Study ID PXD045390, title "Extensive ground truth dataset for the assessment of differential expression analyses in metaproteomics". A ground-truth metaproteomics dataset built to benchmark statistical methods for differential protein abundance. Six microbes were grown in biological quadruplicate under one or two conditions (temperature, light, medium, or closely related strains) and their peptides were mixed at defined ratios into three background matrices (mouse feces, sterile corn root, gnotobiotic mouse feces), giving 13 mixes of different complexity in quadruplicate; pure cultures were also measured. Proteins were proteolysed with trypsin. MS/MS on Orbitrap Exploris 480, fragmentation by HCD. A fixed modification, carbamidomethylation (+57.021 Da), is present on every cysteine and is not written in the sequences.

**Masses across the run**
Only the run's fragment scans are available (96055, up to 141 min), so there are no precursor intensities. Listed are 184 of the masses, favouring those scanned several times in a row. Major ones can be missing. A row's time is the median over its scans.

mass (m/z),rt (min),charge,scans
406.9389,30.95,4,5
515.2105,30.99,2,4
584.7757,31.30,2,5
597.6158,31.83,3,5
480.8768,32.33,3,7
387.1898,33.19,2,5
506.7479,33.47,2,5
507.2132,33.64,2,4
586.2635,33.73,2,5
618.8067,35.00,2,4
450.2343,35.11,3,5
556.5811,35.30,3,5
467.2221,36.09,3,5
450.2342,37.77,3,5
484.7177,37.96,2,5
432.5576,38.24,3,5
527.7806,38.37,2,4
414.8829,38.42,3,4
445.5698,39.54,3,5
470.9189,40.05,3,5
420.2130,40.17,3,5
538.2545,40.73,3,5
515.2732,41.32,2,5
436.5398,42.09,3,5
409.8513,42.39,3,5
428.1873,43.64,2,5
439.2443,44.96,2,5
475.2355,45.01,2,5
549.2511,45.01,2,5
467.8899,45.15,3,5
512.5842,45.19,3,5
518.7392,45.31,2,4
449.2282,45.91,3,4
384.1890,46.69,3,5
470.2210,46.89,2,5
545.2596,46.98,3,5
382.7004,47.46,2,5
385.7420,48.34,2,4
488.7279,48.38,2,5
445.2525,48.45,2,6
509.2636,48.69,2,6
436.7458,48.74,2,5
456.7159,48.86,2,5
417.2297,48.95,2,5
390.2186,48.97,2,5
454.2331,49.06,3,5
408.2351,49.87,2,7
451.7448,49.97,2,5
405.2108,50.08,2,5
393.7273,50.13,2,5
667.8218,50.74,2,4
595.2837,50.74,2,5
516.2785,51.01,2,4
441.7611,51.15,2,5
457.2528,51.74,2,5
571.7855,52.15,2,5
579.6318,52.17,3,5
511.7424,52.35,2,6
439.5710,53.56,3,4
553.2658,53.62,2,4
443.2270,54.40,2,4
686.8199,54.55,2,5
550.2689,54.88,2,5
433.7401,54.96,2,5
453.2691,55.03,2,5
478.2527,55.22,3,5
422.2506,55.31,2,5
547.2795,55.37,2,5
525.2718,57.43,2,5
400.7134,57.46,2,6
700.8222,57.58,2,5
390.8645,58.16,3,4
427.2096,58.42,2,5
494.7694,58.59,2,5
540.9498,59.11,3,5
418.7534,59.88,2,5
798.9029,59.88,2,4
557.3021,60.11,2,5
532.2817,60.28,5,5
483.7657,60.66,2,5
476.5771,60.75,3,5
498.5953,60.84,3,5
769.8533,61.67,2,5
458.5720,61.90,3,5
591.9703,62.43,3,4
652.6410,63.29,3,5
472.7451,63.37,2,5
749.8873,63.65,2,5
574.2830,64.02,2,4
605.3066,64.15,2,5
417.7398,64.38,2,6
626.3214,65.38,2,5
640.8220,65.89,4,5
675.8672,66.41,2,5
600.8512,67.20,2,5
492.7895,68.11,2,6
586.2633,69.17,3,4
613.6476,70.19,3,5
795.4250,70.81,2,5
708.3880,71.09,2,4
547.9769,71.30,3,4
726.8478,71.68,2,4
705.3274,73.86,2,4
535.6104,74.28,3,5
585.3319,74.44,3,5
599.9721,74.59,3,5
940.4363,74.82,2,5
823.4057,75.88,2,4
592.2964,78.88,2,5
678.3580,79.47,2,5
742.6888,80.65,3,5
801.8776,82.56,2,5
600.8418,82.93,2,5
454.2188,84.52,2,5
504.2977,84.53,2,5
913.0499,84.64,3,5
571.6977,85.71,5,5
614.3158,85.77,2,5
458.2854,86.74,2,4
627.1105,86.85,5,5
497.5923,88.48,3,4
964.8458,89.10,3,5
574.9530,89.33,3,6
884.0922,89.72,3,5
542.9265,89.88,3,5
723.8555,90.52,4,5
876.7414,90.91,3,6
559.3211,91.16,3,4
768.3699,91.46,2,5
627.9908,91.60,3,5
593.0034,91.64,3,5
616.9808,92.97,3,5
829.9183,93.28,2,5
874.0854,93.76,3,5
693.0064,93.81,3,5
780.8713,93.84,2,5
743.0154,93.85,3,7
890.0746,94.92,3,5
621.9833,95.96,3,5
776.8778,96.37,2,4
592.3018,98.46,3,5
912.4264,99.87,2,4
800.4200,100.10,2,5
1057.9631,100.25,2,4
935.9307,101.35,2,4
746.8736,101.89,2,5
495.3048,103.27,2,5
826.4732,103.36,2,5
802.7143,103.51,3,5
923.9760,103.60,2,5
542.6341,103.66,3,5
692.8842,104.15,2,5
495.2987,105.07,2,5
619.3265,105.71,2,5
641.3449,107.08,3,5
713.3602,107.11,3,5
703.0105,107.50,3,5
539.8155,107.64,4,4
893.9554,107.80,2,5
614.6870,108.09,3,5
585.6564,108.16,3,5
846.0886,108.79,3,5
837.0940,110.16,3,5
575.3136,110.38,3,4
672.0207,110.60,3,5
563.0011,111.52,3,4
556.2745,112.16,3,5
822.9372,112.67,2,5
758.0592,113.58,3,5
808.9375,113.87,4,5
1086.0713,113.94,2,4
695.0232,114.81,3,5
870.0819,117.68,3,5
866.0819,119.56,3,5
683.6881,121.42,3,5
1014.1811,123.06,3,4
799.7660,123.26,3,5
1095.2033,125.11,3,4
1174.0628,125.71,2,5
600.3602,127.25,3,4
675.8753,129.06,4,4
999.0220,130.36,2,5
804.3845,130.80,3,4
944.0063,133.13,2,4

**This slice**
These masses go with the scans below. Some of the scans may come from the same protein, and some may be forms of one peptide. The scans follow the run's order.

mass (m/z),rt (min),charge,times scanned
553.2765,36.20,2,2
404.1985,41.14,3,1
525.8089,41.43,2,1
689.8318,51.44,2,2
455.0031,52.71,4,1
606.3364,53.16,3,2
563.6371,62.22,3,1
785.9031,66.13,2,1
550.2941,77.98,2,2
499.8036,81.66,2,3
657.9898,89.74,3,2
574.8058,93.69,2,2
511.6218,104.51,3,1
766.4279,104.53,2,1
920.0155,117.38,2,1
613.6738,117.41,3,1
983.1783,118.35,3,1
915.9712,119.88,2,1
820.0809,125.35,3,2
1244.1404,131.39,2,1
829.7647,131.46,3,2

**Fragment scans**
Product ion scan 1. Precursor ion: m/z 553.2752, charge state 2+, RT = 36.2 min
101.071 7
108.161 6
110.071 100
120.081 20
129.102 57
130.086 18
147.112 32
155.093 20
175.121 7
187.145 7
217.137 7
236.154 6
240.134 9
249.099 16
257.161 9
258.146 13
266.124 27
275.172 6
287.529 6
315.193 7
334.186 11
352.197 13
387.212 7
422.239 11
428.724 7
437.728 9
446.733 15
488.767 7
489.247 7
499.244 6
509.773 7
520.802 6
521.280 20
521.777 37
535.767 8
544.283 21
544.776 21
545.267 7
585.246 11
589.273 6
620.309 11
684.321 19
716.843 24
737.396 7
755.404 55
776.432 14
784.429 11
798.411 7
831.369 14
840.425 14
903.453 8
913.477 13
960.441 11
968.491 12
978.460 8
Putative peptide: HQTAM[+15.9949]VFQK 0.99
Protein: Quaternary amine transport ATP-binding protein (qatV3, Q1M3V1, Rhizobium johnstonii)
Peaks accounted for: 147.112 = y1, 275.172 = y2, 422.239 = y3, 840.425 = y7, 968.491 = y8, 266.124 = b2, 585.246 = b5, 684.321 = b6, 831.369 = b7, 129.102 = y1-H2O, 130.086 = y1-NH3, 257.161 = y2-H2O, 258.146 = y2-NH3, 776.432 = y7-CH4SO, 249.099 = b2-NH3, 521.280 = precursor-CH4SO++, 101.071 = immonium Q, 110.071 = immonium H, 120.081 = immonium F

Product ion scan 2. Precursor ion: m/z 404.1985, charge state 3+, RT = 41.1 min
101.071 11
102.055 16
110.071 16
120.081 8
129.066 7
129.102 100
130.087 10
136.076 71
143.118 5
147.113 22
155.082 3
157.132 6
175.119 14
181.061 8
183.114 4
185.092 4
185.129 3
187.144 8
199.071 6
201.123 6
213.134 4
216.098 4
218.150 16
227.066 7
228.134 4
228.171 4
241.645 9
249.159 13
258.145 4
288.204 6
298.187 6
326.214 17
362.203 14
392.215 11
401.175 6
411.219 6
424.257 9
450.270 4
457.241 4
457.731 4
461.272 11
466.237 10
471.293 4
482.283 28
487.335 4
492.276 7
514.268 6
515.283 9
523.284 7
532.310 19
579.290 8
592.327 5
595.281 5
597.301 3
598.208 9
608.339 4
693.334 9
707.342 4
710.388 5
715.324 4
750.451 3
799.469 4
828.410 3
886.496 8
Putative peptide: QDEQDIGHIR 0.99
Protein: Coenzyme A biosynthesis bifunctional protein CoaBC (coaBC, Q1MMF4, Rhizobium johnstonii)
Peaks accounted for: 175.119 = y1, 288.204 = y2, 213.134 = y3++, 482.283 = y4, 241.645 = y4++, 298.187 = y5++, 710.388 = y6, 411.219 = y7-NH3++, 227.066 = b2-NH3, 598.208 = b5-H2O, 101.071 = a1, 216.098 = a2, 102.055 = immonium E, 110.071 = immonium H

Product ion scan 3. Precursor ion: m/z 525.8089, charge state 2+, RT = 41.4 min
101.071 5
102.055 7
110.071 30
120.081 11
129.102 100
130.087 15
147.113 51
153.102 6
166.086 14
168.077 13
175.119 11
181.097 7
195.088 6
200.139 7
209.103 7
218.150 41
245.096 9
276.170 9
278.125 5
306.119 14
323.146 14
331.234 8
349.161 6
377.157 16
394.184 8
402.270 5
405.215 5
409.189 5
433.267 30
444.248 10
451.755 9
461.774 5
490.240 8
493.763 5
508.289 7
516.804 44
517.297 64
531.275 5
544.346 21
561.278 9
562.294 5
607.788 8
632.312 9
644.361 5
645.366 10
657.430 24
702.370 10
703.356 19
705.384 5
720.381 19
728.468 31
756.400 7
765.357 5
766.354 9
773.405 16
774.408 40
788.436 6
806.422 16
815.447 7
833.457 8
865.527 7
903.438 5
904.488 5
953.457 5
Putative peptide: QGHAIAAALAK 0.99
Protein: Coenzyme A biosynthesis bifunctional protein CoaBC (coaBC, Q1MMF4, Rhizobium johnstonii)
Peaks accounted for: 147.113 = y1, 218.150 = y2, 331.234 = y3, 402.270 = y4, 544.346 = y6, 657.430 = y7, 728.468 = y8, 865.527 = y9, 433.267 = y9++, 461.774 = y10++, 323.146 = b3, 394.184 = b4, 720.381 = b8, 833.457 = b9, 129.102 = y1-H2O, 130.087 = y1-NH3, 200.139 = y2-H2O, 168.077 = b2-H2O, 306.119 = b3-NH3, 377.157 = b4-NH3, 490.240 = b5-NH3, 561.278 = b6-NH3, 632.312 = b7-NH3, 702.370 = b8-H2O, 703.356 = b8-NH3, 815.447 = b9-H2O, 101.071 = a1, 516.804 = precursor-H2O++, 517.297 = precursor-NH3++, 195.088 = int. GH, 209.103 = int. HA, 110.071 = immonium H
Likely also present: FKELSPEAK [z=2] - 276.170 = b2, 405.215 = b3, 444.248 = y4, 531.275 = y5, 644.361 = y6, 773.405 = y7

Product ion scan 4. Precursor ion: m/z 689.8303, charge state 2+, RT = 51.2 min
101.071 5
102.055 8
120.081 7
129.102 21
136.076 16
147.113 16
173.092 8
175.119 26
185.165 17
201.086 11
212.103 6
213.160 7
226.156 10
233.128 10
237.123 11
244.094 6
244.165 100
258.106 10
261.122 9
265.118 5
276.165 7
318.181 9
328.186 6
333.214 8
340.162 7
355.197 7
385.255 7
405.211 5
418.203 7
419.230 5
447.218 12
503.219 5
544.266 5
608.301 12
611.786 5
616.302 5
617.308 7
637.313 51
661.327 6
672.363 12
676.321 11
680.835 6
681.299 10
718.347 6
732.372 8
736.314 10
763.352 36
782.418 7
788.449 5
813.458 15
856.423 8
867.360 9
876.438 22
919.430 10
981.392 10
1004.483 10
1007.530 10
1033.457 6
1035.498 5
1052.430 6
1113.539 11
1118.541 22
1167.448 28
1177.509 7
Putative peptide: YPNQLSGGMQQR 0.99
Protein: Quaternary amine transport ATP-binding protein (qatV3, Q1M3V1, Rhizobium johnstonii)
Peaks accounted for: 175.119 = y1, 676.321 = y6, 763.352 = y7, 876.438 = y8, 1004.483 = y9, 1118.541 = y10, 608.301 = y11++, 261.122 = b2, 503.219 = b4, 616.302 = b5, 544.266 = y4-H2O, 233.128 = a2, 680.835 = precursor-H2O++, 340.162 = int. PNQ, 101.071 = immonium Q, 136.076 = immonium Y
Likely also present: LVDANMEEESSR [z=2] - 213.160 = b2, 328.186 = b3, 736.314 = y6, 981.392 = y8, 1052.430 = y9

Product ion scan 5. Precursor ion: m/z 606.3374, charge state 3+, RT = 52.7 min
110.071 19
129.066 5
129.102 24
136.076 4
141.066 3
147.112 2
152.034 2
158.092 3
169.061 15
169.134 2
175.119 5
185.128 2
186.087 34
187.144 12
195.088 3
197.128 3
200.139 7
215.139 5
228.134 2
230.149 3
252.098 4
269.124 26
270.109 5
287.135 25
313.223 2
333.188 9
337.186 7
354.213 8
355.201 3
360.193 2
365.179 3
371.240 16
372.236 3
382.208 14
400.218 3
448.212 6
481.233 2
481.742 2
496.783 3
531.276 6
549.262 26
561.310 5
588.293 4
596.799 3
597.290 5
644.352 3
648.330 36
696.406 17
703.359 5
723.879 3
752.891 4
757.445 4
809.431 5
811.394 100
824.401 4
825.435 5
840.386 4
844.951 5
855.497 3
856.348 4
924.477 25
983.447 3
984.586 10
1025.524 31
Putative peptide: KAIVTSGPTHEPIDPVR 0.99
Protein: Coenzyme A biosynthesis bifunctional protein CoaBC (coaBC, Q1MMF4, Rhizobium johnstonii)
Peaks accounted for: 175.119 = y1, 371.240 = y3, 696.406 = y6, 825.435 = y7, 703.359 = y13++, 752.891 = y14++, 809.431 = y15++, 844.951 = y16++, 200.139 = b2, 313.223 = b3, 855.497 = b9, 496.783 = b10++, 723.879 = b14++, 158.092 = y1-NH3, 354.213 = y3-NH3, 110.071 = immonium H
Likely also present: GQTIYVTDASR [z=2] - 186.087 = b2, 287.135 = b3, 333.188 = y3, 400.218 = b4, 448.212 = y4, 549.262 = y5, 648.330 = y6, 811.394 = y7, 924.477 = y8, 1025.524 = y9

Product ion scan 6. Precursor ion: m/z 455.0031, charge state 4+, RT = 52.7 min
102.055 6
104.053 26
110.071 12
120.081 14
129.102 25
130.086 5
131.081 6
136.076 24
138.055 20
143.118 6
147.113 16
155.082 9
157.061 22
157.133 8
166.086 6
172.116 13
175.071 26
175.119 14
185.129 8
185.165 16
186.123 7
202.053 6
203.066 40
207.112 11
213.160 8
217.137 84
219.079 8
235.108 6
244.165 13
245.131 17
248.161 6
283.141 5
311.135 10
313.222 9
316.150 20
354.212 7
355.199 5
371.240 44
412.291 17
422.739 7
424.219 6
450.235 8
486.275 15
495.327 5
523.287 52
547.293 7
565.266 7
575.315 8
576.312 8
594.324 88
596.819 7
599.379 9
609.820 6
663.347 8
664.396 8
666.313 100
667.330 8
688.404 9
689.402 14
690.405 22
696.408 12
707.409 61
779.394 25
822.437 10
Same neutral mass as scan 5, at another charge and at about the same time. Recurring here: scan 5's b3, y1, y3 and y6.
Putative peptide: KAIVTSGPTHEPIDPVR 0.90
Protein: Coenzyme A biosynthesis bifunctional protein CoaBC (coaBC, Q1MMF4, Rhizobium johnstonii)
Peaks accounted for: 175.119 = y1, 371.240 = y3, 186.123 = y3++, 696.408 = y6, 313.222 = b3, 412.291 = b4, 609.820 = b12++, 354.212 = y3-NH3, 495.327 = b5-H2O, 102.055 = immonium E, 110.071 = immonium H
Likely also present: SDLAGYGVK [z=2] - 147.113 = y1, 203.066 = b2, 316.150 = b3, 523.287 = y5, 594.324 = y6, 707.409 = y7, 822.437 = y8

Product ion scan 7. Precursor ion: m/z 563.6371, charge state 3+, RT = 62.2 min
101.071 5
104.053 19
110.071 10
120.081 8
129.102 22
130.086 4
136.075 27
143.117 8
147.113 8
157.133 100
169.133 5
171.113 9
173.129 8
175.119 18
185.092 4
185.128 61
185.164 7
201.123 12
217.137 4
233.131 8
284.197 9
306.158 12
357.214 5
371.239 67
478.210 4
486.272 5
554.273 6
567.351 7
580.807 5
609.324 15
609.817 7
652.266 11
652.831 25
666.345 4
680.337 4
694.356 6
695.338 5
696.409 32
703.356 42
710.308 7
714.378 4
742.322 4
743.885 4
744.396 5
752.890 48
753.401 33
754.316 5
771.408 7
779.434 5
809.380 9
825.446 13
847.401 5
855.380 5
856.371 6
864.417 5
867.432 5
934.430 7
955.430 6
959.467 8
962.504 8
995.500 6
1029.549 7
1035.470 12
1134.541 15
Against scan 6, this peptide measures about 128.09 Da lighter. Recurring here: that scan's y1, y3 and y6. Shifted by that mass: that scan's b3 to 185.128 (b2 here), b4 to 284.197 (b3 here).
Putative peptide: AIVTSGPTHEPIDPVR 0.99
Protein: Coenzyme A biosynthesis bifunctional protein CoaBC (coaBC, Q1MMF4, Rhizobium johnstonii)
Peaks accounted for: 175.119 = y1, 371.239 = y3, 486.272 = y4, 696.409 = y6, 825.446 = y7, 962.504 = y8, 580.807 = y10++, 652.831 = y12++, 703.356 = y13++, 752.890 = y14++, 185.128 = b2, 284.197 = b3, 694.356 = y13-H2O++, 743.885 = y14-H2O++, 157.133 = a2, 173.129 = int. VT-CO, 201.123 = int. VT, 110.071 = immonium H
Likely also present: KIDPIM[+15.9949]GYTSSGDMR [z=3] - 306.158 = y2, 357.214 = b3, 478.210 = y4, 567.351 = b5, 771.408 = b7

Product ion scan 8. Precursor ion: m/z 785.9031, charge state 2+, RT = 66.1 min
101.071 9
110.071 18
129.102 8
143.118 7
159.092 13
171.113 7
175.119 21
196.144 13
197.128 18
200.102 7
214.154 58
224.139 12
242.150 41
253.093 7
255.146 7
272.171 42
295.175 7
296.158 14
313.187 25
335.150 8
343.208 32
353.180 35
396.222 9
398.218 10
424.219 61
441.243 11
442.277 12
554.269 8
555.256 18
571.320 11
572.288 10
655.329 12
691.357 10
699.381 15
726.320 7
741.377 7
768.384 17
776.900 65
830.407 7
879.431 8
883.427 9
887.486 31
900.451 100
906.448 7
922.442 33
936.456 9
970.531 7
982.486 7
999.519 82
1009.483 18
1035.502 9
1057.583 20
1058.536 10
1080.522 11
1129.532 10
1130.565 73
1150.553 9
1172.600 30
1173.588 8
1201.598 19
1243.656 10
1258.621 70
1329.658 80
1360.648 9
Putative peptide: QLAGAMVNSQEVAPR 0.99
Protein: Quaternary amine transport ATP-binding protein (qatV3, Q1M3V1, Rhizobium johnstonii)
Peaks accounted for: 175.119 = y1, 272.171 = y2, 343.208 = y3, 442.277 = y4, 571.320 = y5, 699.381 = y6, 900.451 = y8, 999.519 = y9, 1130.565 = y10, 1201.598 = y11, 1258.621 = y12, 1329.658 = y13, 242.150 = b2, 313.187 = b3, 441.243 = b5, 572.288 = b6, 1129.532 = b11, 255.146 = y2-NH3, 883.427 = y8-NH3, 224.139 = b2-H2O, 295.175 = b3-H2O, 296.158 = b3-NH3, 353.180 = b4-NH3, 424.219 = b5-NH3, 555.256 = b6-NH3, 101.071 = a1, 214.154 = a2, 776.900 = precursor-H2O++, 143.118 = int. VA-CO, 171.113 = int. VA, 200.102 = int. AGA

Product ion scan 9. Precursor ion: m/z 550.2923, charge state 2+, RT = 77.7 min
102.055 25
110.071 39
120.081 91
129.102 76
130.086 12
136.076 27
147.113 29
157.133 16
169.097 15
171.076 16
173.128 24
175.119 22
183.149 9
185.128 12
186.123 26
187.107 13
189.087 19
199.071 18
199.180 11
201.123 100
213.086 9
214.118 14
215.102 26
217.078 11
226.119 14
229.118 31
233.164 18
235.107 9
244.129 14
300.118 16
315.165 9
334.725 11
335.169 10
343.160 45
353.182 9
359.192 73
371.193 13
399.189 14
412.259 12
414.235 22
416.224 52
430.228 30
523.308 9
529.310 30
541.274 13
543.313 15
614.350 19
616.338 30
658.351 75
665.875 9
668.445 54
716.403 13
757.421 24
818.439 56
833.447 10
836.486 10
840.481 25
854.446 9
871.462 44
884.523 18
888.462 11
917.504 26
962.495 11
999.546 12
Putative peptide: DINVEIPSGR 0.99
Protein: Quaternary amine transport ATP-binding protein (qatV3, Q1M3V1, Rhizobium johnstonii)
Peaks accounted for: 175.119 = y1, 416.224 = y4, 529.310 = y5, 658.351 = y6, 757.421 = y7, 871.462 = y8, 229.118 = b2, 343.160 = b3, 201.123 = a2, 315.165 = a3, 102.055 = immonium E
Likely also present: ESTVADKVGFALAPDK [z=3] - 147.113 = y1, 359.192 = y3, 430.228 = y4, 543.313 = y5, 614.350 = y6, 818.439 = y8, 917.504 = y9

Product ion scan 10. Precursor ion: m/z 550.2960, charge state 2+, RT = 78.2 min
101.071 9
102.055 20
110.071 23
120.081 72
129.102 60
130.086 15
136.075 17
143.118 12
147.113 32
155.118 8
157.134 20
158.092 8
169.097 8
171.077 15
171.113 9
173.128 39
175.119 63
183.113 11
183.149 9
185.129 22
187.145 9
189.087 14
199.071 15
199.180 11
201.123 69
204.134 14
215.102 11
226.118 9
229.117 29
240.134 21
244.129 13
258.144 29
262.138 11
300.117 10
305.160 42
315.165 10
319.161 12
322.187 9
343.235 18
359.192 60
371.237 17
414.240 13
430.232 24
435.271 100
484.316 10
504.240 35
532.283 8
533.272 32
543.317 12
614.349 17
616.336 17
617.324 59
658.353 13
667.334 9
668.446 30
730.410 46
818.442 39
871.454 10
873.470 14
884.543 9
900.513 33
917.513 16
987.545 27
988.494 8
Putative peptide: DINVEIPSGR 0.35
Protein: Quaternary amine transport ATP-binding protein (qatV3, Q1M3V1, Rhizobium johnstonii), if the peptide is right
Peaks accounted for: 175.119 = y1, 658.353 = y6, 871.454 = y8, 229.117 = b2, 158.092 = y1-NH3, 667.334 = b6-NH3, 201.123 = a2, 315.165 = a3, 102.055 = immonium E
Likely also present: ESTVADKVGFALAPDK [z=3] - 147.113 = y1, 262.138 = y2, 359.192 = y3, 430.232 = y4, 543.317 = y5, 614.349 = y6, 818.442 = y8, 917.513 = y9

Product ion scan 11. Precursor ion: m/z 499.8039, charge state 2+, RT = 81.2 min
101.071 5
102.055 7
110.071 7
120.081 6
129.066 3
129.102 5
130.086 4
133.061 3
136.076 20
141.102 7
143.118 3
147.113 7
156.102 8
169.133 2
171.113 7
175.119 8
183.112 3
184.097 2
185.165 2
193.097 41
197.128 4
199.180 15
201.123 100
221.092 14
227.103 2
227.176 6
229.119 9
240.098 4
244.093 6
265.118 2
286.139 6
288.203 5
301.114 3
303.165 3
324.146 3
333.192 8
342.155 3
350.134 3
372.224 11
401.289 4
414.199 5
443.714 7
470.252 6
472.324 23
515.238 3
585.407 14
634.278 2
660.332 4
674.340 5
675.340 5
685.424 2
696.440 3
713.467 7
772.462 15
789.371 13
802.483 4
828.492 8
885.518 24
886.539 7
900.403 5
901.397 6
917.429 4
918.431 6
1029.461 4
Putative peptide: LGDQIAILR 0.99
Protein: Quaternary amine transport ATP-binding protein (qatV3, Q1M3V1, Rhizobium johnstonii)
Peaks accounted for: 175.119 = y1, 288.203 = y2, 401.289 = y3, 472.324 = y4, 585.407 = y5, 713.467 = y6, 828.492 = y7, 885.518 = y8, 171.113 = b2, 286.139 = b3, 414.199 = b4, 696.440 = y6-NH3, 143.118 = a2, 301.114 = int. GDQ, 101.071 = immonium Q

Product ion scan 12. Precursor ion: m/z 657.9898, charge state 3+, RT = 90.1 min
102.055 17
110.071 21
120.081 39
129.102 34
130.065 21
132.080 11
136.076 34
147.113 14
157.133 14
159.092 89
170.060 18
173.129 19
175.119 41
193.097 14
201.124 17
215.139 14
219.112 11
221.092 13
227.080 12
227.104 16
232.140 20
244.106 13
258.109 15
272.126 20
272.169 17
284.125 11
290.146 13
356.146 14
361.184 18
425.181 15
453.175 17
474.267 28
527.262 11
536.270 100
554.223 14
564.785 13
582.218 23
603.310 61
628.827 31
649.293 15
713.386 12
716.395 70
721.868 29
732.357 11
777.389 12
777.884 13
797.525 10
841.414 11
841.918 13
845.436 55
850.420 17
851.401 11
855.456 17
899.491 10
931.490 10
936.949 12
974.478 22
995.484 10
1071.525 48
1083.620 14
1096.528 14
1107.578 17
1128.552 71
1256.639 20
Putative peptide: DGVEQWPDLAKEEVAER selected as M+1 0.99
Protein: Coenzyme A biosynthesis bifunctional protein CoaBC (coaBC, Q1MMF4, Rhizobium johnstonii)
Peaks accounted for: 175.119 = y1, 474.267 = y4, 603.310 = y5, 732.357 = y6, 931.490 = y8, 1256.639 = y11, 628.827 = y11++, 721.868 = y12++, 850.420 = y14++, 272.126 = b3, 777.389 = y13-NH3++, 841.414 = y14-H2O++, 102.055 = immonium E, 159.092 = immonium W, 777.884 = y13-NH3++ M+1, 841.918 = y14-H2O++ M+1

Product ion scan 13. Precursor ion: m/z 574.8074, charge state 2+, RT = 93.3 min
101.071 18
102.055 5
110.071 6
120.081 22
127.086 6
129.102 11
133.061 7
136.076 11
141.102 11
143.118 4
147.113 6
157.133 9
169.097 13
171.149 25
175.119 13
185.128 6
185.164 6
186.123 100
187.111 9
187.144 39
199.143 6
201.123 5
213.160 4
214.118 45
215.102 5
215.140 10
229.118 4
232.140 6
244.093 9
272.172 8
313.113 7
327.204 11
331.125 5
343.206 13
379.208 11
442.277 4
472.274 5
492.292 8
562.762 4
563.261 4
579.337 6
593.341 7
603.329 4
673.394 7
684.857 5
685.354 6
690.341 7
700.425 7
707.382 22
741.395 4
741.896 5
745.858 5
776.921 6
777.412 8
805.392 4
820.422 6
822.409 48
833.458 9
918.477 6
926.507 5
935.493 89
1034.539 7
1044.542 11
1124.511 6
Putative peptide: NVLDNTIFGR 0.99
Protein: Quaternary amine transport ATP-binding protein (qatV3, Q1M3V1, Rhizobium johnstonii)
Peaks accounted for: 175.119 = y1, 232.140 = y2, 379.208 = y3, 492.292 = y4, 593.341 = y5, 707.382 = y6, 822.409 = y7, 935.493 = y8, 214.118 = b2, 327.204 = b3, 186.123 = a2, 185.164 = int. VL-CO, 187.144 = int. TI-CO, 201.123 = int. LD-CO, 213.160 = int. VL, 215.140 = int. TI, 229.118 = int. LD, 313.113 = int. DNT-H2O, 331.125 = int. DNT, 120.081 = immonium F

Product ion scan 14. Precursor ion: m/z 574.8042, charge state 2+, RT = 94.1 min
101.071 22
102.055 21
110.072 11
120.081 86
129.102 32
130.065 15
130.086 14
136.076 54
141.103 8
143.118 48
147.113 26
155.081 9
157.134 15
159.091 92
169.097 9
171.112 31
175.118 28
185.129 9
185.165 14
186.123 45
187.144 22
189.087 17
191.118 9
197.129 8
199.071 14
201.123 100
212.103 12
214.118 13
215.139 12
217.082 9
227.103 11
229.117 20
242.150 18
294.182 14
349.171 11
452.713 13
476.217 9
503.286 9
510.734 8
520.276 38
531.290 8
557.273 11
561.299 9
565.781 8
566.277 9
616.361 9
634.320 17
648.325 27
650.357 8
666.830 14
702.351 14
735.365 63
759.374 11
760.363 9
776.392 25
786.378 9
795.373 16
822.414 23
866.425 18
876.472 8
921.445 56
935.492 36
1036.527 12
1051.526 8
The same precursor as scan 13. The peaks in common include scan 13's b2, y1, y7 and y8.
Putative peptide: NVLDNTIFGR 0.90
Protein: Quaternary amine transport ATP-binding protein (qatV3, Q1M3V1, Rhizobium johnstonii)
Peaks accounted for: 175.118 = y1, 822.414 = y7, 935.492 = y8, 214.118 = b2, 186.123 = a2, 120.081 = immonium F

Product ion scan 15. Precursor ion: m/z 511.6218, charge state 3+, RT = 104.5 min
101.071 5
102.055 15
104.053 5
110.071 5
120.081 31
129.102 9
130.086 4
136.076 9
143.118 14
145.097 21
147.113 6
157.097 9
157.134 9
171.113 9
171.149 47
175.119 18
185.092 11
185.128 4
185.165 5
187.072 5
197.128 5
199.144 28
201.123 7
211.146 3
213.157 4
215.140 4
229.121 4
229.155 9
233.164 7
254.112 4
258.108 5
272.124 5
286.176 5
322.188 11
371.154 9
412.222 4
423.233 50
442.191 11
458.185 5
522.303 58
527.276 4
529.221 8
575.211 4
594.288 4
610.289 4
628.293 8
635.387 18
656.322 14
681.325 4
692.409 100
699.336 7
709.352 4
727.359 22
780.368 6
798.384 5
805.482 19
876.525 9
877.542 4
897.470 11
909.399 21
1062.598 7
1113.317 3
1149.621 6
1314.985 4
Putative peptide: VVSPSGEALGLVTFR selected as M+1 0.99
Protein: Quaternary amine transport ATP-binding protein (qatV3, Q1M3V1, Rhizobium johnstonii)
Peaks accounted for: 175.119 = y1, 322.188 = y2, 423.233 = y3, 522.303 = y4, 635.387 = y5, 692.409 = y6, 805.482 = y7, 876.525 = y8, 1062.598 = y10, 1149.621 = y11, 199.144 = b2, 286.176 = b3, 527.276 = b6, 656.322 = b7, 727.359 = b8, 897.470 = b10, 709.352 = b8-H2O, 171.149 = a2, 143.118 = int. LG-CO, 157.097 = int. SP-CO, 157.134 = int. AL-CO, 171.113 = int. LG, 185.092 = int. SP, 185.128 = int. AL, 185.165 = int. LV-CO, 187.072 = int. GE, 201.123 = int. VT, 213.157 = int. LV, 254.112 = int. SPS-H2O, 258.108 = int. GEA, 272.124 = int. SPS, 371.154 = int. PSGE, 442.191 = int. PSGEA, 102.055 = immonium E, 120.081 = immonium F

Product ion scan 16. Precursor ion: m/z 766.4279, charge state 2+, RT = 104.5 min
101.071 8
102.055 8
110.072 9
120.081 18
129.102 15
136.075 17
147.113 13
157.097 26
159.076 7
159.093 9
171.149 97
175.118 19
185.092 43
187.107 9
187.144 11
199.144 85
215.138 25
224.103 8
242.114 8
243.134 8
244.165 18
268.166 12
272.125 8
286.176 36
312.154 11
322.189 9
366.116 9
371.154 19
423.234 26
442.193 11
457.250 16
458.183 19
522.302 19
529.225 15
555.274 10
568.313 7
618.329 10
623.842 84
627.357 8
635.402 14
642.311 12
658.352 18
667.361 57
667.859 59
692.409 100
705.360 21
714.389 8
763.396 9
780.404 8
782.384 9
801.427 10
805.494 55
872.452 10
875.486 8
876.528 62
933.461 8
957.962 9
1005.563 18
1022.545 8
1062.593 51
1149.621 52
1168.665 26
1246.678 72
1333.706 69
Putative peptide: VVSPSGEALGLVTFR 0.99
Protein: Quaternary amine transport ATP-binding protein (qatV3, Q1M3V1, Rhizobium johnstonii)
Peaks accounted for: 175.118 = y1, 322.189 = y2, 423.234 = y3, 522.302 = y4, 692.409 = y6, 805.494 = y7, 876.528 = y8, 1005.563 = y9, 1062.593 = y10, 1149.621 = y11, 1246.678 = y12, 623.842 = y12++, 1333.706 = y13, 667.361 = y13++, 199.144 = b2, 286.176 = b3, 658.352 = y13-H2O++, 268.166 = b3-H2O, 171.149 = a2, 157.097 = int. SP-CO, 185.092 = int. SP, 187.107 = int. VS, 224.103 = int. PSG-H2O, 242.114 = int. PSG, 272.125 = int. SPS, 371.154 = int. PSGE, 442.193 = int. PSGEA, 555.274 = int. PSGEAL, 102.055 = immonium E, 120.081 = immonium F, 667.859 = y13++ M+1

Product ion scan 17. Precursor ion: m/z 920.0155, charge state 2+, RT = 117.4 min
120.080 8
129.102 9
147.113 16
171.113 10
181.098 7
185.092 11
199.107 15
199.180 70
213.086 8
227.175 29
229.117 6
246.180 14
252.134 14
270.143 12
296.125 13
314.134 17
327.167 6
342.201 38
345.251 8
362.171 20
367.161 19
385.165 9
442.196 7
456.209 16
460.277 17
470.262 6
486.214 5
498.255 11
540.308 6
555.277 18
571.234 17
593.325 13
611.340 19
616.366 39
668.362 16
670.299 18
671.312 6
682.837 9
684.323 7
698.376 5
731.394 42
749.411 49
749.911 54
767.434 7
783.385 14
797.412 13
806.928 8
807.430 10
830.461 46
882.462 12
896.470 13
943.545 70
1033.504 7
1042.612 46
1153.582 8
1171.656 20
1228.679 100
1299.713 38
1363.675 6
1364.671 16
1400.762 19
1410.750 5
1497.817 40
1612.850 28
Putative peptide: LIDPTAGEVLVDGVDVVK 0.90
Protein: Quaternary amine transport ATP-binding protein (qatV3, Q1M3V1, Rhizobium johnstonii)
Peaks accounted for: 147.113 = y1, 246.180 = y2, 345.251 = y3, 460.277 = y4, 616.366 = y6, 731.394 = y7, 830.461 = y8, 943.545 = y9, 1042.612 = y10, 1171.656 = y11, 1228.679 = y12, 1299.713 = y13, 1400.762 = y14, 1497.817 = y15, 749.411 = y15++, 1612.850 = y16, 806.928 = y16++, 227.175 = b2, 342.201 = b3, 540.308 = b5, 611.340 = b6, 668.362 = b7, 797.412 = b8, 896.470 = b9, 129.102 = y1-H2O, 593.325 = b6-H2O, 199.180 = a2, 171.113 = int. PT-CO, 181.098 = int. PT-H2O, 185.092 = int. DP-CO, 199.107 = int. PT, 213.086 = int. DP, 229.117 = int. ID, 252.134 = int. PTA-H2O, 270.143 = int. PTA, 296.125 = int. DPT-H2O, 314.134 = int. DPT, 327.167 = int. PTAG, 456.209 = int. PTAGE, 555.277 = int. PTAGEV, 749.911 = y15++ M+1, 807.430 = y16++ M+1

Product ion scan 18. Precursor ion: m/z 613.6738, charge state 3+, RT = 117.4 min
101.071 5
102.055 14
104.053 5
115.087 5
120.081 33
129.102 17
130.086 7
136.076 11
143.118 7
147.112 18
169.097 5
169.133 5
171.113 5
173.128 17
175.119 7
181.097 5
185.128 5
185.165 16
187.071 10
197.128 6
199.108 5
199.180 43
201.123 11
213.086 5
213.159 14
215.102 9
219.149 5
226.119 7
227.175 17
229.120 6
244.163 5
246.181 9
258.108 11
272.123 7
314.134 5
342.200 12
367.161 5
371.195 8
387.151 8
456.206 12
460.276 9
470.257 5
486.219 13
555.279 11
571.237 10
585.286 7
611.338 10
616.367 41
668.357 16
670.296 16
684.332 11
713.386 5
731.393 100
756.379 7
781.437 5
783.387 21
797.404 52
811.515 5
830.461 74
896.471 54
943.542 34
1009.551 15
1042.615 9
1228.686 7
Same neutral mass as scan 17, at another charge and at about the same time. The peaks in common include scan 17's y2, y4, y6, y7, y8, y9, y10 and y12.
Putative peptide: LIDPTAGEVLVDGVDVVK 0.99
Protein: Quaternary amine transport ATP-binding protein (qatV3, Q1M3V1, Rhizobium johnstonii)
Peaks accounted for: 147.112 = y1, 246.181 = y2, 173.128 = y3++, 460.276 = y4, 616.367 = y6, 731.393 = y7, 830.461 = y8, 943.542 = y9, 1042.615 = y10, 1228.686 = y12, 227.175 = b2, 342.200 = b3, 611.338 = b6, 668.357 = b7, 797.404 = b8, 896.471 = b9, 1009.551 = b10, 129.102 = y1-H2O, 130.086 = y1-NH3, 713.386 = y7-H2O, 199.180 = a2, 171.113 = int. PT-CO, 181.097 = int. PT-H2O, 185.165 = int. VL-CO, 187.071 = int. GE, 199.108 = int. PT, 201.123 = int. ID-CO, 213.086 = int. DP, 213.159 = int. VL, 215.102 = int. VD, 229.120 = int. ID, 258.108 = int. AGE, 272.123 = int. VDG, 314.134 = int. DPT, 387.151 = int. DGVD, 456.206 = int. PTAGE, 555.279 = int. PTAGEV, 102.055 = immonium E

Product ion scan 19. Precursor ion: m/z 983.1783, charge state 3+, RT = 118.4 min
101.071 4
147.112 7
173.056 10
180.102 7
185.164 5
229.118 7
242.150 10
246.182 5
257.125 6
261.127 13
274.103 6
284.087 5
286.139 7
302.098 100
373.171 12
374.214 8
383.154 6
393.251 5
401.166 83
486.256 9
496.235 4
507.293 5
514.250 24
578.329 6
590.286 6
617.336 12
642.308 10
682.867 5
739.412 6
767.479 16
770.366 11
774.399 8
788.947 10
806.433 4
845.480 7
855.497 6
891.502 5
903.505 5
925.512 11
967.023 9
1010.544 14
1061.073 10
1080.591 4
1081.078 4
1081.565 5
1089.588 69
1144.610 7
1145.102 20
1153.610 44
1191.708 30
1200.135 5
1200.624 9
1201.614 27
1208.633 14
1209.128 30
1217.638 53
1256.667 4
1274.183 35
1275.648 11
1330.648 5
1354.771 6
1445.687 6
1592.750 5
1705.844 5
Putative peptide: DGEVIQQGTSQDIVLRPADAYIANFVK 0.99
Protein: Quaternary amine transport ATP-binding protein (qatV3, Q1M3V1, Rhizobium johnstonii)
Peaks accounted for: 147.112 = y1, 246.182 = y2, 393.251 = y3, 507.293 = y4, 578.329 = y5, 925.512 = y8, 1208.633 = y11, 682.867 = y12++, 739.412 = y13++, 788.947 = y14++, 845.480 = y15++, 967.023 = y17++, 1010.544 = y18++, 1061.073 = y19++, 1089.588 = y20++, 1153.610 = y21++, 1217.638 = y22++, 1274.183 = y23++, 173.056 = b2, 302.098 = b3, 401.166 = b4, 514.250 = b5, 642.308 = b6, 770.366 = b7, 1081.078 = y20-NH3++, 1144.610 = y21-H2O++, 1145.102 = y21-NH3++, 1209.128 = y22-NH3++, 284.087 = b3-H2O, 383.154 = b4-H2O, 496.235 = b5-H2O, 274.103 = a3, 373.171 = a4, 486.256 = a5, 229.118 = int. EV, 242.150 = int. IQ, 257.125 = int. QQ, 286.139 = int. GEV, 101.071 = immonium Q
Likely also present: IM[+15.9949]LFDEPTSALDPEMIK [z=2] - 261.127 = b2, 617.336 = y5, 1201.614 = y11, 1330.648 = y12, 1445.687 = y13, 1592.750 = y14, 1705.844 = y15

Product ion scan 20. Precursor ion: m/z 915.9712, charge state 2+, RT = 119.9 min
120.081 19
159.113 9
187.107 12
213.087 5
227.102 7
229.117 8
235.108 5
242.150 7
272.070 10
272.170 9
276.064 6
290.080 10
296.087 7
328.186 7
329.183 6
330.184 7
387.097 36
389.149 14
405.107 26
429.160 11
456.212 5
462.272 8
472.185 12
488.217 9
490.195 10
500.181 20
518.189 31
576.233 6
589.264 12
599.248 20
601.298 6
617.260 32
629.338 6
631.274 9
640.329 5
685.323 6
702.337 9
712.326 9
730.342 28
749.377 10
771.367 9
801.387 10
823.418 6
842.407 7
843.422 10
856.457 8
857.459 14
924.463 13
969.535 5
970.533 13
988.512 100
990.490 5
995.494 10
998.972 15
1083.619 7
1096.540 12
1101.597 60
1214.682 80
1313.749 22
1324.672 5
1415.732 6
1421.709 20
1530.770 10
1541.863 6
Putative peptide: ECDLVLIAPATADLMAK 0.99
Protein: Coenzyme A biosynthesis bifunctional protein CoaBC (coaBC, Q1MMF4, Rhizobium johnstonii)
Peaks accounted for: 462.272 = y4, 749.377 = y7, 988.512 = y10, 1101.597 = y11, 1214.682 = y12, 1313.749 = y13, 1541.863 = y15, 290.080 = b2, 405.107 = b3, 518.189 = b4, 617.260 = b5, 730.342 = b6, 843.422 = b7, 272.070 = b2-H2O, 387.097 = b3-H2O, 500.181 = b4-H2O, 599.248 = b5-H2O, 712.326 = b6-H2O, 490.195 = a4, 589.264 = a5, 229.117 = int. DL, 276.064 = int. CD, 328.186 = int. DLV, 389.149 = int. CDL, 488.217 = int. CDLV

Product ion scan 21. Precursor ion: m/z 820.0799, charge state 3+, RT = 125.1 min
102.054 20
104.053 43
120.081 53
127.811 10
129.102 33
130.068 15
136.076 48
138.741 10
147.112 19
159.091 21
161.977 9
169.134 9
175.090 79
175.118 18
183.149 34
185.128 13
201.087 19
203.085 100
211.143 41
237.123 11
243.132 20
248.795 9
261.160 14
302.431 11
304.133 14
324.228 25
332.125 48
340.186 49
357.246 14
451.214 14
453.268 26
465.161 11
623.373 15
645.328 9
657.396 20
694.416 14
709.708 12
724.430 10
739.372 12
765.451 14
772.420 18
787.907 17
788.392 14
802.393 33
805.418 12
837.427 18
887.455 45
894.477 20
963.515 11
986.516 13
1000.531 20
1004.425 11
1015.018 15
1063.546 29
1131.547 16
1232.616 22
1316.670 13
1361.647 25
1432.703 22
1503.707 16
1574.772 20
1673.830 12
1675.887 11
Putative peptide: MAEPLEIVAAAETMLDDGDKPLK selected as M+1 0.99
Protein: Coenzyme A biosynthesis bifunctional protein CoaBC (coaBC, Q1MMF4, Rhizobium johnstonii)
Peaks accounted for: 147.112 = y1, 357.246 = y3, 657.396 = y6, 772.420 = y7, 887.455 = y8, 1000.531 = y9, 1232.616 = y11, 1361.647 = y12, 1432.703 = y13, 1503.707 = y14, 1574.772 = y15, 1673.830 = y16, 837.427 = y16++, 1015.018 = y19++, 1063.546 = y20++, 203.085 = b2, 332.125 = b3, 129.102 = y1-H2O, 175.090 = a2, 304.133 = a3, 183.149 = int. PL-CO, 201.087 = int. AE, 211.143 = int. PL, 243.132 = int. LE, 340.186 = int. EPL, 453.268 = int. PLEI, 623.373 = int. PLEIVA, 102.054 = immonium E, 104.053 = immonium M

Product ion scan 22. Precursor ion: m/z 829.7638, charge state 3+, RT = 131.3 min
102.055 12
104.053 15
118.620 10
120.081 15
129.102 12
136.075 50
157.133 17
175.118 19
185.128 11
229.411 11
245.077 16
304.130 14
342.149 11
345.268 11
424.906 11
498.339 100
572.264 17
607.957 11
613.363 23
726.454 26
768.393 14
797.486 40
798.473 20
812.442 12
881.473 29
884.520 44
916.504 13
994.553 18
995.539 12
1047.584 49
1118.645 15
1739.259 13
Putative peptide: ALSNDAPVLLMDEAYSALDPLIR 0.99
Protein: Quaternary amine transport ATP-binding protein (qatV3, Q1M3V1, Rhizobium johnstonii)
Peaks accounted for: 175.118 = y1, 498.339 = y4, 613.363 = y5, 726.454 = y6, 797.486 = y7, 884.520 = y8, 1047.584 = y9, 185.128 = b2, 572.264 = b6, 768.393 = b8, 881.473 = b9, 994.553 = b10, 157.133 = a2, 245.077 = int. DE, 102.055 = immonium E, 104.053 = immonium M, 136.075 = immonium Y

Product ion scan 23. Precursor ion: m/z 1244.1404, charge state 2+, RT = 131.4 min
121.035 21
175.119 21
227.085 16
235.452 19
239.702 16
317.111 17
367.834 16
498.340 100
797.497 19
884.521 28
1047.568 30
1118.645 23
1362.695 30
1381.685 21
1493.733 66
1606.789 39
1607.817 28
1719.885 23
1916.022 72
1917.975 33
The same neutral mass as scan 22, in a different charge state and at about the same time. Shared peaks include scan 22's y1, y4, y7 and y8.
Putative peptide: ALSNDAPVLLMDEAYSALDPLIR 0.90
Protein: Quaternary amine transport ATP-binding protein (qatV3, Q1M3V1, Rhizobium johnstonii)
Peaks accounted for: 175.119 = y1, 498.340 = y4, 797.497 = y7, 884.521 = y8, 1362.695 = y12, 1493.733 = y13, 1719.885 = y15, 1916.022 = y17, 317.111 = int. SND

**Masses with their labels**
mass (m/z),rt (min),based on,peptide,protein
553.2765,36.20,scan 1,HQTAM[+15.9949]VFQK,qatV3
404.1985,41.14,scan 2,QDEQDIGHIR,coaBC
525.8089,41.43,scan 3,QGHAIAAALAK,coaBC
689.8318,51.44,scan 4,YPNQLSGGMQQR,qatV3
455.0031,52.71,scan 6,KAIVTSGPTHEPIDPVR,coaBC
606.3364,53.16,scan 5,KAIVTSGPTHEPIDPVR,coaBC
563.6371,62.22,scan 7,AIVTSGPTHEPIDPVR,coaBC
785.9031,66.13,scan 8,QLAGAMVNSQEVAPR,qatV3
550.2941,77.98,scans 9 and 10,DINVEIPSGR,qatV3
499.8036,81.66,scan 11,LGDQIAILR,qatV3
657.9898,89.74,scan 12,DGVEQWPDLAKEEVAER selected as M+1,coaBC
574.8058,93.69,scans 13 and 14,NVLDNTIFGR,qatV3
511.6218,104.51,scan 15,VVSPSGEALGLVTFR selected as M+1,qatV3
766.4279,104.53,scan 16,VVSPSGEALGLVTFR,qatV3
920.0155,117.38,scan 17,LIDPTAGEVLVDGVDVVK,qatV3
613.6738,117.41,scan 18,LIDPTAGEVLVDGVDVVK,qatV3
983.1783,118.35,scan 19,DGEVIQQGTSQDIVLRPADAYIANFVK,qatV3
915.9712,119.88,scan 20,ECDLVLIAPATADLMAK,coaBC
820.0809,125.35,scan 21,MAEPLEIVAAAETMLDDGDKPLK selected as M+1,coaBC
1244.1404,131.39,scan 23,ALSNDAPVLLMDEAYSALDPLIR,qatV3
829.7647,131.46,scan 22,ALSNDAPVLLMDEAYSALDPLIR,qatV3

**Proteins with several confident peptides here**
- Scans 1, 4, 8, 9, 11, 13, 14, 15, 16, 17, 18, 19, 22 and 23: 10 peptides of Quaternary amine transport ATP-binding protein (qatV3, Q1M3V1, Rhizobium johnstonii). These scans cover residues 50-59, 81-98, 110-118, 126-135, 165-176, 182-204, 235-270 and 321-350 of its 359 residues. Scan 10 may belong here too.
- Scans 2, 3, 5, 6, 7, 12, 20 and 21: 7 peptides of Coenzyme A biosynthesis bifunctional protein CoaBC (coaBC, Q1MMF4, Rhizobium johnstonii). These scans cover residues 68-77, 81-97, 167-189, 192-208, 218-228 and 375-391 of its 401 residues.